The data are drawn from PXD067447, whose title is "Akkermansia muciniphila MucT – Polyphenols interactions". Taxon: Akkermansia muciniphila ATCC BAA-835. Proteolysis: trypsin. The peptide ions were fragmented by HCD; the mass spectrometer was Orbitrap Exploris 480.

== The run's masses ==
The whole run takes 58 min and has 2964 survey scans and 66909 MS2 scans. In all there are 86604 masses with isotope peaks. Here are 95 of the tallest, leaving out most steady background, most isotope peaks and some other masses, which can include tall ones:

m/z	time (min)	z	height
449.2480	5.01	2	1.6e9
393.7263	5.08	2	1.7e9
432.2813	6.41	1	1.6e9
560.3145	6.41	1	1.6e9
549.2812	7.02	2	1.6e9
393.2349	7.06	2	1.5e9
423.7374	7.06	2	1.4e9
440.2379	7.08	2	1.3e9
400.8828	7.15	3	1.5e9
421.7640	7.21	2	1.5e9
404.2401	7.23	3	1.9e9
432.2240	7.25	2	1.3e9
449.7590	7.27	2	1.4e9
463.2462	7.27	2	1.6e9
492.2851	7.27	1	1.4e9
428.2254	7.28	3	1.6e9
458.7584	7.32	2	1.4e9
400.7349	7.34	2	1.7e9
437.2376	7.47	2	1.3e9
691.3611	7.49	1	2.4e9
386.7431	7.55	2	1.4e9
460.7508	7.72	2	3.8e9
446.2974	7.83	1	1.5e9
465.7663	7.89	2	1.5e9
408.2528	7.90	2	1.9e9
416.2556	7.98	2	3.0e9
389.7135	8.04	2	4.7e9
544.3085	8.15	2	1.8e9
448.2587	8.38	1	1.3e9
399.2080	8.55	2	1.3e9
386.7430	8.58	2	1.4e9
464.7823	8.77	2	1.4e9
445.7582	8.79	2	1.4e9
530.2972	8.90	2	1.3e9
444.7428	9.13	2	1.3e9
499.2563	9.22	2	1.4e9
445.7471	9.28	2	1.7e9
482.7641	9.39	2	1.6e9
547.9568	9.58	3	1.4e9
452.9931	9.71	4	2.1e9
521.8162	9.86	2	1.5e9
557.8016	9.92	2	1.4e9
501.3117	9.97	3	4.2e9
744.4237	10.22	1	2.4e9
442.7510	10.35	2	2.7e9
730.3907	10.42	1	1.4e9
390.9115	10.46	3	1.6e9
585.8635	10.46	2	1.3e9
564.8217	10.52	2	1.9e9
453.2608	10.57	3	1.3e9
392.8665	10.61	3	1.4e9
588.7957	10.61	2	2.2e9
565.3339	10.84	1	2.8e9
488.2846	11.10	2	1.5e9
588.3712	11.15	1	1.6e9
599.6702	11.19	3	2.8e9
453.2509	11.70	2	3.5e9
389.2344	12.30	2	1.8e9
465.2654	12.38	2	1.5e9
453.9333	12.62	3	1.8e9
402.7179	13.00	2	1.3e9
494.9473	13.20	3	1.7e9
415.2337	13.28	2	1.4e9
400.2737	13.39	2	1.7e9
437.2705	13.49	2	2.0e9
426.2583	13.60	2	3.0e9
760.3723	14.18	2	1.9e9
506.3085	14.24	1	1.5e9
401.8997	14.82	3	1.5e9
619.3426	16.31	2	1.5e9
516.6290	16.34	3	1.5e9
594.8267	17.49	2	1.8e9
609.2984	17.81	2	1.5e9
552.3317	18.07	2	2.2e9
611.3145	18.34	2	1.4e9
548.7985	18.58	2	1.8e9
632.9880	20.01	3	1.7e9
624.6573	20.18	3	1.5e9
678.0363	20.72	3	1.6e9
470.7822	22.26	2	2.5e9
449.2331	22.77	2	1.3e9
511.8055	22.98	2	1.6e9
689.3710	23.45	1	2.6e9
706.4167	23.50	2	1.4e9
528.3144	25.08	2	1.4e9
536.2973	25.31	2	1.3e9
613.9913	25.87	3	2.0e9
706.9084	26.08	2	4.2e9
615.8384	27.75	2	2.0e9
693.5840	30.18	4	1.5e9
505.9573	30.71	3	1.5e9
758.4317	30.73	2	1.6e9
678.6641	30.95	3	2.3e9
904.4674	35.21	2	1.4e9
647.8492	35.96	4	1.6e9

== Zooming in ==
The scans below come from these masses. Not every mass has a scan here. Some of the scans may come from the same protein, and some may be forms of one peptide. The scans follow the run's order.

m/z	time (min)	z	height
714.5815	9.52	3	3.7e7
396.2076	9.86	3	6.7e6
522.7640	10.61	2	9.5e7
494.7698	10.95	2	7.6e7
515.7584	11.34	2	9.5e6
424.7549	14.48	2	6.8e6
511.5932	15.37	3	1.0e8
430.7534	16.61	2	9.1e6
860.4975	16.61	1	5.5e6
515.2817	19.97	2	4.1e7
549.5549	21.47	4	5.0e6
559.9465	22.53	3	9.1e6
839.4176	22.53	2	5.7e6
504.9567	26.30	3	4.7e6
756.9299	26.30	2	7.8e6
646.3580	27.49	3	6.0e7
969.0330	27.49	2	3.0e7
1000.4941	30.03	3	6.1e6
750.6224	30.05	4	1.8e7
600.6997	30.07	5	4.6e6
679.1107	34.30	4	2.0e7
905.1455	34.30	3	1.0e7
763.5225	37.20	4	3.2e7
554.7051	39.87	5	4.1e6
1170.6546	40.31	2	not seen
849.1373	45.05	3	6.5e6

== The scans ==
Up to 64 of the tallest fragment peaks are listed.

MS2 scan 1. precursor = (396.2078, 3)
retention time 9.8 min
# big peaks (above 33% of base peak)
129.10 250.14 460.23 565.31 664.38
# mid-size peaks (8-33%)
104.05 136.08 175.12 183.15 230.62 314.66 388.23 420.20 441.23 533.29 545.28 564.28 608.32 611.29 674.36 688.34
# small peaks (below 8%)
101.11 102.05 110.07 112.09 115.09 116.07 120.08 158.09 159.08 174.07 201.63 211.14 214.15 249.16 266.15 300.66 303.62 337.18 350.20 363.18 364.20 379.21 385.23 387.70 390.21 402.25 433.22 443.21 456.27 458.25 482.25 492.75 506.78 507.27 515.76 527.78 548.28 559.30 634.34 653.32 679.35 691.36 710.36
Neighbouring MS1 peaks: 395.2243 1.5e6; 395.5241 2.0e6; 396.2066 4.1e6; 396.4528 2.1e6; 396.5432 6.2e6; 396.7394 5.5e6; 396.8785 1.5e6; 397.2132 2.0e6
Candidate sequences:
1. RRADEVPGMR (prob. 99%)
Fragment assignments:
250.14,b4 2+
460.23,y4
175.12,y1
314.66,b5 2+
441.23,b8 2+
611.29,b5-NH3
688.34,y6
104.05,imm M
230.62,y4 2+
559.30,y5
364.20,b6 2+
443.21,y4-NH3
482.25,b4-NH3
363.18,y3
158.09,y1-NH3
112.09,imm R-NH3
102.05,imm E
390.21,prec-H2O 3+
515.76,y9 2+
710.36,b6-NH3

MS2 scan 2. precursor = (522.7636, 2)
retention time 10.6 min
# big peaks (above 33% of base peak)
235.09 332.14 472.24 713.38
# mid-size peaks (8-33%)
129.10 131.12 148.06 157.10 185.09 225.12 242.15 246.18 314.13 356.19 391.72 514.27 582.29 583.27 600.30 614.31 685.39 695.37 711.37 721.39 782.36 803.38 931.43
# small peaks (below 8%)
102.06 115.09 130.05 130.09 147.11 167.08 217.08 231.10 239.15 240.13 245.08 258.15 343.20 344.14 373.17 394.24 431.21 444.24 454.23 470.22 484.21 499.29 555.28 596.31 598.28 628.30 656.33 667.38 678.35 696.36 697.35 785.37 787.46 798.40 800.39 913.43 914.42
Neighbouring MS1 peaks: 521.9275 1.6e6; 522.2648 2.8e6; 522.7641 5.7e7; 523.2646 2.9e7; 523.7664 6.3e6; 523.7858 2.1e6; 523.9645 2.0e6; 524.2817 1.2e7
Candidate sequences:
1. TNIGDLVPSE (prob. 35%)
Fragment assignments:
332.14,y3
713.38,b7
235.09,y2
148.06,y1
614.31,b6
314.13,y3-H2O
695.37,b7-H2O
685.39,a7
696.36,b7-NH3
102.06,imm E
217.08,y2-H2O
130.05,y1-H2O
431.21,y4
484.21,b5-NH3

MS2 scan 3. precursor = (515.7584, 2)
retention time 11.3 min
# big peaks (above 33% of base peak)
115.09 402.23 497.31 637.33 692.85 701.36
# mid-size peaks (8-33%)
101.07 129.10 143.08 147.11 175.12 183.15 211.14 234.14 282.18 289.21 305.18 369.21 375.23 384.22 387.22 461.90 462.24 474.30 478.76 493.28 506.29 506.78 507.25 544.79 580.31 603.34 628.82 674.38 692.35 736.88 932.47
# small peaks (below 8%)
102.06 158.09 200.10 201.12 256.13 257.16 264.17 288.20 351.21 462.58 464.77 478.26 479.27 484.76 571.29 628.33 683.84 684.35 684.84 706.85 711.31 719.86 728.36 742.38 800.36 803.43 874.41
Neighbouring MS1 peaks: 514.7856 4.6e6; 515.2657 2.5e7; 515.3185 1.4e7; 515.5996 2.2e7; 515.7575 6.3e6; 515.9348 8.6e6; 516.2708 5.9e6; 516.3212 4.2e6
Candidate sequences:
1. RADEVPGMR (prob. 90%)
Fragment assignments:
175.12,y1
507.25,prec-NH3 2+
102.06,imm E
571.29,b5
158.09,y1-NH3
874.41,y8
Probably co-isolated: AAQNAREEAEVTVR, 3+, precursor 515.27. Ions: b2 143.08, y3 375.23, y4 474.30, y5 603.34, y6 674.38, y7 803.43, y8 932.47

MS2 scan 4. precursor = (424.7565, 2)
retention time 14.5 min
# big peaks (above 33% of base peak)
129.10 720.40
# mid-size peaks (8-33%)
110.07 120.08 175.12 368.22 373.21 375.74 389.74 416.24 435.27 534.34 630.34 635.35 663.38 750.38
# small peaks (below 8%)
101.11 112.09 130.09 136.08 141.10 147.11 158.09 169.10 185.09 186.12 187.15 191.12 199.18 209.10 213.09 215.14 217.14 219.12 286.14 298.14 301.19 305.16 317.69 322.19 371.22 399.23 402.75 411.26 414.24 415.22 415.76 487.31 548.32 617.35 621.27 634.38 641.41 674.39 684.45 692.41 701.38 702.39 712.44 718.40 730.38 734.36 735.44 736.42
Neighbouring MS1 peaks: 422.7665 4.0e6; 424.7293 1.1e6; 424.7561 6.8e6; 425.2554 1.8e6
Candidate sequences:
1. KGEVLFR (prob. 90%)
Fragment assignments:
720.40,y6
416.24,prec-NH3 2+
120.08,imm F
663.38,y5
175.12,y1
534.34,y4
435.27,y3
305.16,y2-NH3
322.19,y2
702.39,y6-H2O
674.39,b6
169.10,b2-NH3
286.14,int(GEV)
101.11,a1
158.09,y1-NH3
186.12,b2
414.24,b4
112.09,imm R-NH3
399.23,int(GEVL)
298.14,b3-NH3

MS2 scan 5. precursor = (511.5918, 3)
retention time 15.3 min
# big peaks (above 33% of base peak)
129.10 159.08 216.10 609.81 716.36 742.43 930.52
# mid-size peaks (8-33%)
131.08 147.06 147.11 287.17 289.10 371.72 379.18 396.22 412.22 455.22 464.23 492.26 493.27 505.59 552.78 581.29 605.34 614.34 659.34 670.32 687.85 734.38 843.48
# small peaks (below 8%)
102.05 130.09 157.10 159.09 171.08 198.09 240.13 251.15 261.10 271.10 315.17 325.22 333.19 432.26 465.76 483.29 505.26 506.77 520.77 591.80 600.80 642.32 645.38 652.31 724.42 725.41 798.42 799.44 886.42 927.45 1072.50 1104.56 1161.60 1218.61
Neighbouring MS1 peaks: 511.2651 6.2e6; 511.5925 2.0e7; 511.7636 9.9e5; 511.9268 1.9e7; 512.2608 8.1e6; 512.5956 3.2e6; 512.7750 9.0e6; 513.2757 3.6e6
Candidate sequences:
1. ASGVM(+15.99)KEDIYLYK (prob. 80%)
Fragment assignments:
609.81,y9 2+
216.10,b3
129.10,y1-H2O
159.08,b2
687.85,y11 2+
287.17,a4
131.08,a2
659.34,y10 2+
147.11,y1
505.59,prec-H2O 3+
1218.61,y9
315.17,b4
130.09,y1-NH3
600.80,y9-H2O 2+
505.26,int(DIYL)
102.05,imm E
198.09,b3-H2O
Probably co-isolated: EGRPTEKEILTCR, 3+, precursor 511.27. Ions: y3 379.18, y4 492.26, y5 605.34, b6 670.32, y6 734.38, b7 798.42, b8 927.45

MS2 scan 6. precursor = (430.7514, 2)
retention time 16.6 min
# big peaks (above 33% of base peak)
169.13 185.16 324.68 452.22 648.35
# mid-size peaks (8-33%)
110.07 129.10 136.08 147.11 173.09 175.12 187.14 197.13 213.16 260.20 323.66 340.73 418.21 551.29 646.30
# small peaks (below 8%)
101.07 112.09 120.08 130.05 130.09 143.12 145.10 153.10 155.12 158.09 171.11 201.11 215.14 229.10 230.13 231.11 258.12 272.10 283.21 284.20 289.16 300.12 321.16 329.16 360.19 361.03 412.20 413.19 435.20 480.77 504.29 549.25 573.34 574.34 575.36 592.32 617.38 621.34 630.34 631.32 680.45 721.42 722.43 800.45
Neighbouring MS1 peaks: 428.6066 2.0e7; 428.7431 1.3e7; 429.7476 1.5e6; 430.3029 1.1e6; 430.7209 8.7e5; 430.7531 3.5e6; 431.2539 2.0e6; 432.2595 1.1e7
Candidate sequences:
1. IVPVYGGR (prob. 99%)
Fragment assignments:
648.35,y6
452.22,y4
324.68,y6 2+
185.16,a2
169.13,int(VP-CO)
551.29,y5
197.13,int(VP)
213.16,b2
136.08,imm Y
175.12,y1
289.16,y3
435.20,y4-NH3
631.32,y6-NH3
360.19,int(PVY)
158.09,y1-NH3
112.09,imm R-NH3

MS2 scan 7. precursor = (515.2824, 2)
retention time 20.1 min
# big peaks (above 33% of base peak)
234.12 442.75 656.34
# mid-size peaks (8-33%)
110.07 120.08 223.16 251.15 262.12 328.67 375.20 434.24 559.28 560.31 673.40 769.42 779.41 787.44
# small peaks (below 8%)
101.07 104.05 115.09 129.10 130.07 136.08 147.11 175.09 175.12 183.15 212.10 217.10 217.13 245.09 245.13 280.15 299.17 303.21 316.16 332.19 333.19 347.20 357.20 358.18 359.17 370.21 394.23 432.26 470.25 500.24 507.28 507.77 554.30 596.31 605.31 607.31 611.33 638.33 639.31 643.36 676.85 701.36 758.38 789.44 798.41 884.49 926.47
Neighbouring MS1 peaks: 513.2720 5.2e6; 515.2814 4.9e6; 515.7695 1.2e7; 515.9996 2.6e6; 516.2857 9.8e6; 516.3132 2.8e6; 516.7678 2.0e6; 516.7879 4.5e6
Candidate sequences:
1. HLPQMLYK (prob. 90%)
Fragment assignments:
779.41,y6
223.16,a2
251.15,b2
110.07,imm H
129.10,y1-H2O
136.08,imm Y
147.11,y1
554.30,y4
104.05,imm M
101.07,imm Q
607.31,b5
Probably co-isolated: NFLPPESAR, 2+, precursor 515.77. Ions: y1 175.12, b2 262.12, y3 333.19, b3 375.20, y5 559.28, y6 656.34, y7 769.42

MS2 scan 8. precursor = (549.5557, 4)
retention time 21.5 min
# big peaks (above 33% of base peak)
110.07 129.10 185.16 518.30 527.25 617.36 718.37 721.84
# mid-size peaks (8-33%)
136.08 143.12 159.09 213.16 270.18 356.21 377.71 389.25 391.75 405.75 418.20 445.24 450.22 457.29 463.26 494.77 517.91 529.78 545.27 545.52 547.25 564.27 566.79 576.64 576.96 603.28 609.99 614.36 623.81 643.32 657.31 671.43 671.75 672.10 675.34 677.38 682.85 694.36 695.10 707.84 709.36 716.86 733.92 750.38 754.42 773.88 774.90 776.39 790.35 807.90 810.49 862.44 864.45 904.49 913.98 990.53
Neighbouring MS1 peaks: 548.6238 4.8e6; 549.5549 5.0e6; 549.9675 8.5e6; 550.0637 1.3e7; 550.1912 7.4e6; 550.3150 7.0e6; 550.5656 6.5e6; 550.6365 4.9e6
Candidate sequences:
1. VGLVVIDEQHKFGVNQREK (prob. 90%)
Fragment assignments:
129.10,a2
110.07,imm H
864.45,y14 2+
807.90,y13 2+
913.98,y15 2+
270.18,b3
576.64,y14 3+

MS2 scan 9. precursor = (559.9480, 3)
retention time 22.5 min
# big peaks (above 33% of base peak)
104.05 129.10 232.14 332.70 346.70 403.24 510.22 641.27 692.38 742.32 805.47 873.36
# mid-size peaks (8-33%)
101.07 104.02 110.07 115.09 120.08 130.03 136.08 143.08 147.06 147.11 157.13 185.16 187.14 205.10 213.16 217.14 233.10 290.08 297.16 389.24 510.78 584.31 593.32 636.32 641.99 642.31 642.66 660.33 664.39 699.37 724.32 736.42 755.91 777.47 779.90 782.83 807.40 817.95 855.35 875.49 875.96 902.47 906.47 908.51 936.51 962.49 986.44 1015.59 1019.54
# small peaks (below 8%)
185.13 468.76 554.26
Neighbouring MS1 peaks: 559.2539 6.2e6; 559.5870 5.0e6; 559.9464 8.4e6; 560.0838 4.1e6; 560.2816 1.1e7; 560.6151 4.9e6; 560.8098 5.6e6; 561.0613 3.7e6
Candidate sequences:
1. IRHEGVLMTMYDGR (prob. 99%)
Fragment assignments:
742.32,y6
692.38,b6
805.47,b7
641.27,y5
873.36,y7
232.14,y2
346.70,b6 2+
403.24,b7 2+
104.05,imm M
593.32,b5
297.16,b5 2+
664.39,a6
213.16,int(VL)
136.08,imm Y
185.16,int(VL-CO)
986.44,y8
777.47,a7
389.24,b3-H2O
936.51,b8
855.35,y7-H2O
1019.54,b9-H2O
205.10,int(MT-CO)
233.10,int(MT)
110.07,imm H
908.51,a8
468.76,b8 2+

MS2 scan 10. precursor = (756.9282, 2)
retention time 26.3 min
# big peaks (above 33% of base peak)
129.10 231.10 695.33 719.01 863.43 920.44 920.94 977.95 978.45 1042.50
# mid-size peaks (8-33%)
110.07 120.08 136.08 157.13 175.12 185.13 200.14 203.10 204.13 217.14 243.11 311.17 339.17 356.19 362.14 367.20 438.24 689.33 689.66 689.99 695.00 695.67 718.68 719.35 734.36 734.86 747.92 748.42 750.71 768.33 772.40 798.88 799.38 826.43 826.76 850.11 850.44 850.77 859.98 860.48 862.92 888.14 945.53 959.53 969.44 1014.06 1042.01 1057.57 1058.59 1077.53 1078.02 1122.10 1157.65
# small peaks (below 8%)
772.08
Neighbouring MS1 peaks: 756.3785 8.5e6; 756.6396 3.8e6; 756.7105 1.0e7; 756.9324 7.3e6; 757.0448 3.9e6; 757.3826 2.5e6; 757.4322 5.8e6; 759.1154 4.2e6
Candidate sequences:
1. QGGIVVGTHALLYGK (prob. 90%)
Fragment assignments:
129.10,y1-H2O
959.53,y9
1058.59,y10
1157.65,y11
748.42,prec-NH3 2+
747.92,prec-H2O 2+
136.08,imm Y
339.17,b4-NH3
204.13,y2
367.20,y3
243.11,b3
438.24,b5-NH3
110.07,imm H
356.19,b4

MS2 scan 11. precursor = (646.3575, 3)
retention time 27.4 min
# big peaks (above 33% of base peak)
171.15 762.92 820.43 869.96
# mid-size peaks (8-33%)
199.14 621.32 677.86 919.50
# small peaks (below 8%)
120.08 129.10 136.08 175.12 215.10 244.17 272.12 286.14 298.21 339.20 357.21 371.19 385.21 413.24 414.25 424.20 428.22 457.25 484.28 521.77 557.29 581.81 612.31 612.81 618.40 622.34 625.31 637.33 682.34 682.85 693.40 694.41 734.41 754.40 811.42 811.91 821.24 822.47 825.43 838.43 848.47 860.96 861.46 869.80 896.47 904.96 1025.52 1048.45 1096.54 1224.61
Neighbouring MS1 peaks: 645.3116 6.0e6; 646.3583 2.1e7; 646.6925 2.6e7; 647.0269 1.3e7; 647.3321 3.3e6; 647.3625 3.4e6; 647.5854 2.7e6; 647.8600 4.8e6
Candidate sequences:
1. VVVDGLLQAEAASRNPAAR (prob. 99%)
Fragment assignments:
869.96,y17 2+
820.43,y16 2+
171.15,a2
762.92,y15 2+
199.14,b2
677.86,y13 2+
621.32,y12 2+
919.50,y18 2+
557.29,y11 2+
734.41,y14 2+
861.46,y17-NH3 2+
860.96,y17-H2O 2+
175.12,y1
457.25,y9 2+
272.12,int(VDG)
811.91,y16-NH3 2+
612.81,y12-NH3 2+
1096.54,y11-NH3
385.21,int(VDGL)
521.77,y10 2+
825.43,y8-NH3
754.40,y7-NH3
896.47,y9-NH3
811.42,y16-H2O 2+
286.14,int(DGL)
1224.61,y12-NH3
414.25,y4
612.31,y12-H2O 2+
215.10,int(VD)
371.19,int(VVDG)
1025.52,y10-NH3
413.24,b4
298.21,b3

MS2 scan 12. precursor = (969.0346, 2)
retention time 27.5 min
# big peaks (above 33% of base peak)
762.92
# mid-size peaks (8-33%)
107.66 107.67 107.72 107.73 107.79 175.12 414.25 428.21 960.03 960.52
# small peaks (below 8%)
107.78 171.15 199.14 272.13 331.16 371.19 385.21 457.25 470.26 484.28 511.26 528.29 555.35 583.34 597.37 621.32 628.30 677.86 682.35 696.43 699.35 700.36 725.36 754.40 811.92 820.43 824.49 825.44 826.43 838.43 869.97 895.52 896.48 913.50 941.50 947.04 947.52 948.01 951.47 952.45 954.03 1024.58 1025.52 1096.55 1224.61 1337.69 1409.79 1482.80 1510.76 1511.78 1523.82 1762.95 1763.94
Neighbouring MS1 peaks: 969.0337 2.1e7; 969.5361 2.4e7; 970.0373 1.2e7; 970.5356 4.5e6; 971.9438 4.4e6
The same neutral mass as scan 11, at another charge and at about the same time. Shared peaks include scan 11's y1, y4, y9 2+, y12 2+, y13 2+, y15 2+, y16 2+ and y17 2+.
Candidate sequences:
1. VVVDGLLQAEAASRNPAAR (prob. 99%)
Fragment assignments:
762.92,y15 2+
960.52,prec-NH3 2+
175.12,y1
960.03,prec-H2O 2+
414.25,y4
1096.55,y11-NH3
1224.61,y12-NH3
913.50,y9
199.14,b2
1025.52,y10-NH3
528.29,y5
896.48,y9-NH3
457.25,y9 2+
754.40,y7-NH3
583.34,b6
1337.69,y13-NH3
1763.94,b18 M+1
825.44,y8-NH3
171.15,a2
1523.82,b15
820.43,y16 2+
1762.95,b18
696.43,b7
824.49,b8
555.35,a6
385.21,int(VDGL)
869.97,y17 2+
470.26,b5
1024.58,b10
621.32,y12 2+
371.19,int(VVDG)
1409.79,b14
511.26,y5-NH3
895.52,b9
272.13,int(VDG)
811.92,y16-NH3 2+
677.86,y13 2+

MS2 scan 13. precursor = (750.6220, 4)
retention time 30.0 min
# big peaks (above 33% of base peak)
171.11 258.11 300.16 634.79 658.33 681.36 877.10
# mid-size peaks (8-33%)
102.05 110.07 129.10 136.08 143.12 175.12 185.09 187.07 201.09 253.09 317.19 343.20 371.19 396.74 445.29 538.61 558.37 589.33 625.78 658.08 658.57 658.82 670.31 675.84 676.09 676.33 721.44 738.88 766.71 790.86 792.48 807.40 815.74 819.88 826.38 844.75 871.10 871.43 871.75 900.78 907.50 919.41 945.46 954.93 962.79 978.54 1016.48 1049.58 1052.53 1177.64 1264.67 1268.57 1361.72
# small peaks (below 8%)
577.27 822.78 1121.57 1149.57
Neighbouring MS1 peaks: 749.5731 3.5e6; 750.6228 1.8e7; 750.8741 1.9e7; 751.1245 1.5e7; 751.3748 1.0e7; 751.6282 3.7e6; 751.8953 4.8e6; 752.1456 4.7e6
Candidate sequences:
1. LGEAPSFGHTIFEHDPSGAAADAYLKAAR (prob. 99%)
Fragment assignments:
681.36,y14 2+
877.10,y25 3+
300.16,b3
171.11,b2
258.11,int(GEA)
1361.72,y14
371.19,b4
907.50,y8
558.37,y5
978.54,y9
445.29,y4
792.48,y7
1049.58,y10
396.74,y7 2+
110.07,imm H
721.44,y6
136.08,imm Y
201.09,int(EA)
738.88,y15 2+
187.07,int(GE)
844.75,y24 3+
317.19,y3
102.05,imm E
900.78,y26 3+
807.40,y16 2+
253.09,int(HD)
945.46,y18 2+
1177.64,y12
819.88,b15 2+
962.79,y28 3+
175.12,y1
766.71,y22 3+
815.74,y23 3+
1264.67,y13
143.12,a2
1052.53,y20 2+
343.20,a4
185.09,int(PS)
538.61,y16 3+
1149.57,y22 2+

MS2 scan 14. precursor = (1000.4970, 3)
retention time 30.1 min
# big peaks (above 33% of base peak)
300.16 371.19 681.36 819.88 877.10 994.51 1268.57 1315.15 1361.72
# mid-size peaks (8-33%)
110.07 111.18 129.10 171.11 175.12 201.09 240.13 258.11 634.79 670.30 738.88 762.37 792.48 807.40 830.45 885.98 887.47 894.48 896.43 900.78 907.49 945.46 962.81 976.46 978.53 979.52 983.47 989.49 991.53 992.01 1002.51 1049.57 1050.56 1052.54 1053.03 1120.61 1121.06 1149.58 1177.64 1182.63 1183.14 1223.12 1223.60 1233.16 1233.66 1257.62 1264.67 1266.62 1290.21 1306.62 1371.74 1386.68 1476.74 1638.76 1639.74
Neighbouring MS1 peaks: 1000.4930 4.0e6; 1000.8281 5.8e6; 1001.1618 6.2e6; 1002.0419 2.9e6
Same neutral mass as scan 13, in a different charge state and at about the same time. Shared peaks include that scan's y14, y14 2+, y15 2+, y16 2+, y18 2+, y20 2+, y22 2+ and y26 3+.
Candidate sequences:
1. LGEAPSFGHTIFEHDPSGAAADAYLKAAR (prob. 99%)
Fragment assignments:
1361.72,y14
1315.15,y25 2+
681.36,y14 2+
819.88,b15 2+
300.16,b3
371.19,b4
978.53,y9
900.78,y26 3+
792.48,y7
1049.57,y10
1149.58,y22 2+
258.11,int(GEA)
171.11,b2
1052.54,y20 2+
907.49,y8
807.40,y16 2+
1177.64,y12
1266.62,y24 2+
945.46,y18 2+
175.12,y1
1121.06,y21 2+
1638.76,b15
110.07,imm H
1476.74,y15
201.09,int(EA)
1386.68,b13
762.37,b14 2+
1257.62,b12
1264.67,y13
1223.12,y23 2+
738.88,y15 2+
1120.61,y11
1306.62,y25-NH3 2+
896.43,b9

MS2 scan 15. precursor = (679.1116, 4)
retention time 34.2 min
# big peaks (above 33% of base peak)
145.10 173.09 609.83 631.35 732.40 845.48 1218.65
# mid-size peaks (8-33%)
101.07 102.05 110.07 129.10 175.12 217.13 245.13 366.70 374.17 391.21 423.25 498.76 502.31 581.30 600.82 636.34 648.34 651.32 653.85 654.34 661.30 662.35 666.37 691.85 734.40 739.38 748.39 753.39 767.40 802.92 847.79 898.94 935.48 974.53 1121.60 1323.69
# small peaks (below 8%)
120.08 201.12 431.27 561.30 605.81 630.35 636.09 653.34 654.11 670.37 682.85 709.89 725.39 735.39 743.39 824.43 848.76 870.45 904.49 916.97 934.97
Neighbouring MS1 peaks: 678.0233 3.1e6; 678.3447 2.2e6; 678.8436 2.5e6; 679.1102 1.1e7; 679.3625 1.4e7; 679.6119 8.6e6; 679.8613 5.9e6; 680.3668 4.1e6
Candidate sequences:
1. TAGSSHLVKDLADSLPFELTEAQKR (prob. 99%)
Fragment assignments:
609.83,y10 2+
145.10,a2
732.40,y6
1218.65,y10
845.48,y7
173.09,b2
631.35,y5
974.53,y8
374.17,int(PFE)
847.79,y23 3+
502.31,y4
748.39,b15 2+
1121.60,y9
753.39,b8
175.12,y1
802.92,y14 2+
767.40,y13 2+
245.13,int(PF)
102.05,imm E
217.13,int(PF-CO)
366.70,y6 2+
691.85,b14 2+
600.82,y10-H2O 2+
101.07,imm Q
110.07,imm H
739.38,b15-H2O 2+
498.76,b10 2+
935.48,b18 2+ M+1
423.25,y7 2+
653.85,y24 4+
636.34,y23 4+ M+1
666.37,y11 2+
709.89,y12 2+
120.08,imm F
654.11,y24 4+ M+1
431.27,y3
682.85,b14-H2O 2+
916.97,y16 2+
201.12,int(SL)
725.39,a8
870.45,b17 2+
934.97,b18 2+
561.30,y9 2+
636.09,y23 4+

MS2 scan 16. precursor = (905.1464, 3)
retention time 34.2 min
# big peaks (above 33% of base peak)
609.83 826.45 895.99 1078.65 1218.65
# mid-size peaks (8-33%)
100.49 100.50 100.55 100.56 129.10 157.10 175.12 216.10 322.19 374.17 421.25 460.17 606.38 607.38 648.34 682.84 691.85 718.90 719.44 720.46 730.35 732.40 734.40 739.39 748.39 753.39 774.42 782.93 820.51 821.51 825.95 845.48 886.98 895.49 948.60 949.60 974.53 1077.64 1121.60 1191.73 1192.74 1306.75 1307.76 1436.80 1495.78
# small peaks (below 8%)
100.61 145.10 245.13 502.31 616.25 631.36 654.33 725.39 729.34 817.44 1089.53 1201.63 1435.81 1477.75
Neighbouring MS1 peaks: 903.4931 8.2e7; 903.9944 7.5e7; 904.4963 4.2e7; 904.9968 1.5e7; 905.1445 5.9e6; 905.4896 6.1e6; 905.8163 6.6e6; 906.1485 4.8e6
The same neutral mass as scan 15, at another charge and at about the same time. Recurring here: scan 15's y4, y5, y6, y7, y8, y9, y10 and y10 2+.
Candidate sequences:
1. TAGSSHLVKDLADSLPFELTEAQKR (prob. 99%)
Fragment assignments:
1218.65,y10
609.83,y10 2+
732.40,y6
175.12,y1
753.39,b8
845.48,y7
748.39,b15 2+
974.53,y8
216.10,int(AGS)
1495.78,b15
1121.60,y9
691.85,b14 2+
682.84,b14-H2O 2+
739.39,b15-H2O 2+
648.34,b13 2+
374.17,int(PFE)
631.36,y5
725.39,a8
1477.75,b15-H2O
1201.63,y10-NH3
502.31,y4
145.10,a2

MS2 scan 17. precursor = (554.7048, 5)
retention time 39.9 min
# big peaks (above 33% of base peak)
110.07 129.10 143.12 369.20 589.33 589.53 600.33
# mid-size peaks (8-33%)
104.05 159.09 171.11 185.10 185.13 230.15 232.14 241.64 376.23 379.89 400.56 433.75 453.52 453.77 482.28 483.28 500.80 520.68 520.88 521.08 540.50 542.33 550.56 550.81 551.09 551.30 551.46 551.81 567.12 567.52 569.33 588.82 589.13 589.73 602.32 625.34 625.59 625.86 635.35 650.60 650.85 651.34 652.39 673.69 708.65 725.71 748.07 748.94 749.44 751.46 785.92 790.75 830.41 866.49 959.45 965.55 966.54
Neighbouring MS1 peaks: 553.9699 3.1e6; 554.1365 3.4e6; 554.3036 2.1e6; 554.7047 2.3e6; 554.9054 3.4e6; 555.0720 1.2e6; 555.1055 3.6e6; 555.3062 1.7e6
Candidate sequences:
1. AVTKEWDEWKALLPHVDVGLLHGR (prob. 99%)
Fragment assignments:
143.12,a2
369.20,y3
600.33,y11 2+
110.07,imm H
159.09,imm W
652.39,y6
866.49,y8
482.28,y4
400.56,y11 3+
520.88,y22 5+ M+1
185.10,y3 2+
725.71,b19 3+
232.14,y2
171.11,b2
551.81,y10 2+
483.28,y9 2+
521.08,y22 5+ M+2
749.44,y14 2+ M+1
520.68,y22 5+
790.75,y20 3+
551.30,prec-NH3 5+
748.94,y14 2+
542.33,y15 3+
673.69,b17 3+
230.15,int(TK)
241.64,y4 2+
965.55,y9
751.46,y7
602.32,b15 3+
376.23,y7 2+
959.45,b8
433.75,y8 2+
830.41,b7
551.09,prec-H2O 5+
635.35,b16 3+
785.92,b13 2+
185.13,int(AL)

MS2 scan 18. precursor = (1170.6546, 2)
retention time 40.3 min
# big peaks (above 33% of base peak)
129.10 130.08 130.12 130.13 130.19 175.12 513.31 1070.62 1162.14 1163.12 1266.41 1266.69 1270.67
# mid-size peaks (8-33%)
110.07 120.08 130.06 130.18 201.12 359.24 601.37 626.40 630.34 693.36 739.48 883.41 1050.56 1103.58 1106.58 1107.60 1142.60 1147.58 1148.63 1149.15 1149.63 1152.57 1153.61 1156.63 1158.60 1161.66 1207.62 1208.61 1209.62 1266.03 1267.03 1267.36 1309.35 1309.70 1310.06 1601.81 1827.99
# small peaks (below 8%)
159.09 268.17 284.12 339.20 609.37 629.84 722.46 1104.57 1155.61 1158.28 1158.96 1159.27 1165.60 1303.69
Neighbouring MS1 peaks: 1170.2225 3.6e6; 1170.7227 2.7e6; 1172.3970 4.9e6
Candidate sequences:
1. KRLDIIPSTMDLAGVEIELAR (prob. 90%)
Fragment assignments:
1162.14,prec-NH3 2+
513.31,b4
1070.62,y10
1270.67,b11
175.12,y1
739.48,b6
1601.81,y15
1161.66,prec-H2O 2+
359.24,y3
601.37,y5
1827.99,y17
626.40,b5
722.46,b6-NH3
609.37,b5-NH3
268.17,b2-NH3

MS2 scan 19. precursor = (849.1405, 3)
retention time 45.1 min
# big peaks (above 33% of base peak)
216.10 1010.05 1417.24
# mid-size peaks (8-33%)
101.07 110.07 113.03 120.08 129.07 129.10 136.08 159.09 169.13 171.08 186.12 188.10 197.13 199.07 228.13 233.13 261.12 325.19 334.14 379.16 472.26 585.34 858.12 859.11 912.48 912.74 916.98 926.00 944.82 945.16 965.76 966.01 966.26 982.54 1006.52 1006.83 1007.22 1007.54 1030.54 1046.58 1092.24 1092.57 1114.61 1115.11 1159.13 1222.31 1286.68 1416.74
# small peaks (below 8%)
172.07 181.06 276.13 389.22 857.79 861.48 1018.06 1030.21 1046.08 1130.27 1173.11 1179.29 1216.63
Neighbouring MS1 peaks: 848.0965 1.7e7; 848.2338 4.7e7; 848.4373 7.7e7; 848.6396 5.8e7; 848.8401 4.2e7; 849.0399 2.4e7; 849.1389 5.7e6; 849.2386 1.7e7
Candidate sequences:
1. VQANLPNADYLLRPGMFIIATAR picked at isotope +1 (prob. 50%)
Fragment assignments:
1010.05,y18 2+
136.08,imm Y
1115.11,y20-NH3 2+
120.08,imm F
228.13,b2
1159.13,y21 2+
1007.54,b18 2+
101.07,imm Q
1114.61,y20-H2O 2+

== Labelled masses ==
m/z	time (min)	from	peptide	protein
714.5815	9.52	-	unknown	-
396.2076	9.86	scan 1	RRADEVPGMR	Probable DNA 3'-5' helicase RecG (B2URF2)
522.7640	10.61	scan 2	TNIGDLVPSE (only a guess)	-
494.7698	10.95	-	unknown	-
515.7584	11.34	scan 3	RADEVPGMR	Probable DNA 3'-5' helicase RecG (B2URF2)
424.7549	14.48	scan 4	KGEVLFR	Efflux transporter, RND family, MFP subunit (B2UMB3)
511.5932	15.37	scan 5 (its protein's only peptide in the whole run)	ASGVM(+15.99)KEDIYLYK (uncertain)	Uncharacterized protein (A0A2N8HF04), if the peptide is right (rests on one peptide)
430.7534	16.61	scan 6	IVPVYGGR	Probable DNA 3'-5' helicase RecG (B2URF2)
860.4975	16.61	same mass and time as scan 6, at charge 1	IVPVYGGR	Probable DNA 3'-5' helicase RecG (B2URF2)
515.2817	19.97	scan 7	HLPQMLYK	Cobyrinic acid ac-diamide synthase (B2ULD5)
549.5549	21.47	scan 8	VGLVVIDEQHKFGVNQREK	Probable DNA 3'-5' helicase RecG (B2URF2)
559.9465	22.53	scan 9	IRHEGVLMTMYDGR	Cobyrinic acid ac-diamide synthase (B2ULD5)
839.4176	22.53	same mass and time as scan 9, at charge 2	IRHEGVLMTMYDGR	Cobyrinic acid ac-diamide synthase (B2ULD5)
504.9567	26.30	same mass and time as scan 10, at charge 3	QGGIVVGTHALLYGK	Probable DNA 3'-5' helicase RecG (B2URF2)
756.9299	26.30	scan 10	QGGIVVGTHALLYGK	Probable DNA 3'-5' helicase RecG (B2URF2)
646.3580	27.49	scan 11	VVVDGLLQAEAASRNPAAR	Efflux transporter, RND family, MFP subunit (B2UMB3)
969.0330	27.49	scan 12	VVVDGLLQAEAASRNPAAR	Efflux transporter, RND family, MFP subunit (B2UMB3)
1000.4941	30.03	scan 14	LGEAPSFGHTIFEHDPSGAAADAYLKAAR	Cobyrinic acid ac-diamide synthase (B2ULD5)
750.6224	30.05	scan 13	LGEAPSFGHTIFEHDPSGAAADAYLKAAR	Cobyrinic acid ac-diamide synthase (B2ULD5)
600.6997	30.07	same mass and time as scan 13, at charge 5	LGEAPSFGHTIFEHDPSGAAADAYLKAAR	Cobyrinic acid ac-diamide synthase (B2ULD5)
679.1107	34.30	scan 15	TAGSSHLVKDLADSLPFELTEAQKR	Probable DNA 3'-5' helicase RecG (B2URF2)
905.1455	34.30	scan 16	TAGSSHLVKDLADSLPFELTEAQKR	Probable DNA 3'-5' helicase RecG (B2URF2)
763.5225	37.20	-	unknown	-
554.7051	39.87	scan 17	AVTKEWDEWKALLPHVDVGLLHGR	Probable DNA 3'-5' helicase RecG (B2URF2)
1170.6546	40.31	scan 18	KRLDIIPSTMDLAGVEIELAR	Cobyrinic acid ac-diamide synthase (B2ULD5)
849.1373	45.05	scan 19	VQANLPNADYLLRPGMFIIATAR picked at isotope +1 (only a guess)	Efflux transporter, RND family, MFP subunit (B2UMB3), if the peptide is right

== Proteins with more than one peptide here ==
- Scans 1, 3, 6, 8, 10, 15, 16 and 17: 7 peptides of Probable DNA 3'-5' helicase RecG (Amuc_1212, B2URF2). These scans cover residues 170-177, 253-287, 378-392, 398-416 and 505-528 of its 699 residues.
- Scans 4, 11 and 12: 2 peptides of Efflux transporter, RND family, MFP subunit (Amuc_0219, B2UMB3). These scans cover residues 113-119 and 382-400 of its 409 residues. Scan 19 may belong here too.
- Scans 7, 9, 13, 14 and 18: 4 peptides of Cobyrinic acid ac-diamide synthase (Amuc_0079, B2ULD5). These scans cover residues 78-98, 177-190, 204-211 and 220-248 of its 256 residues.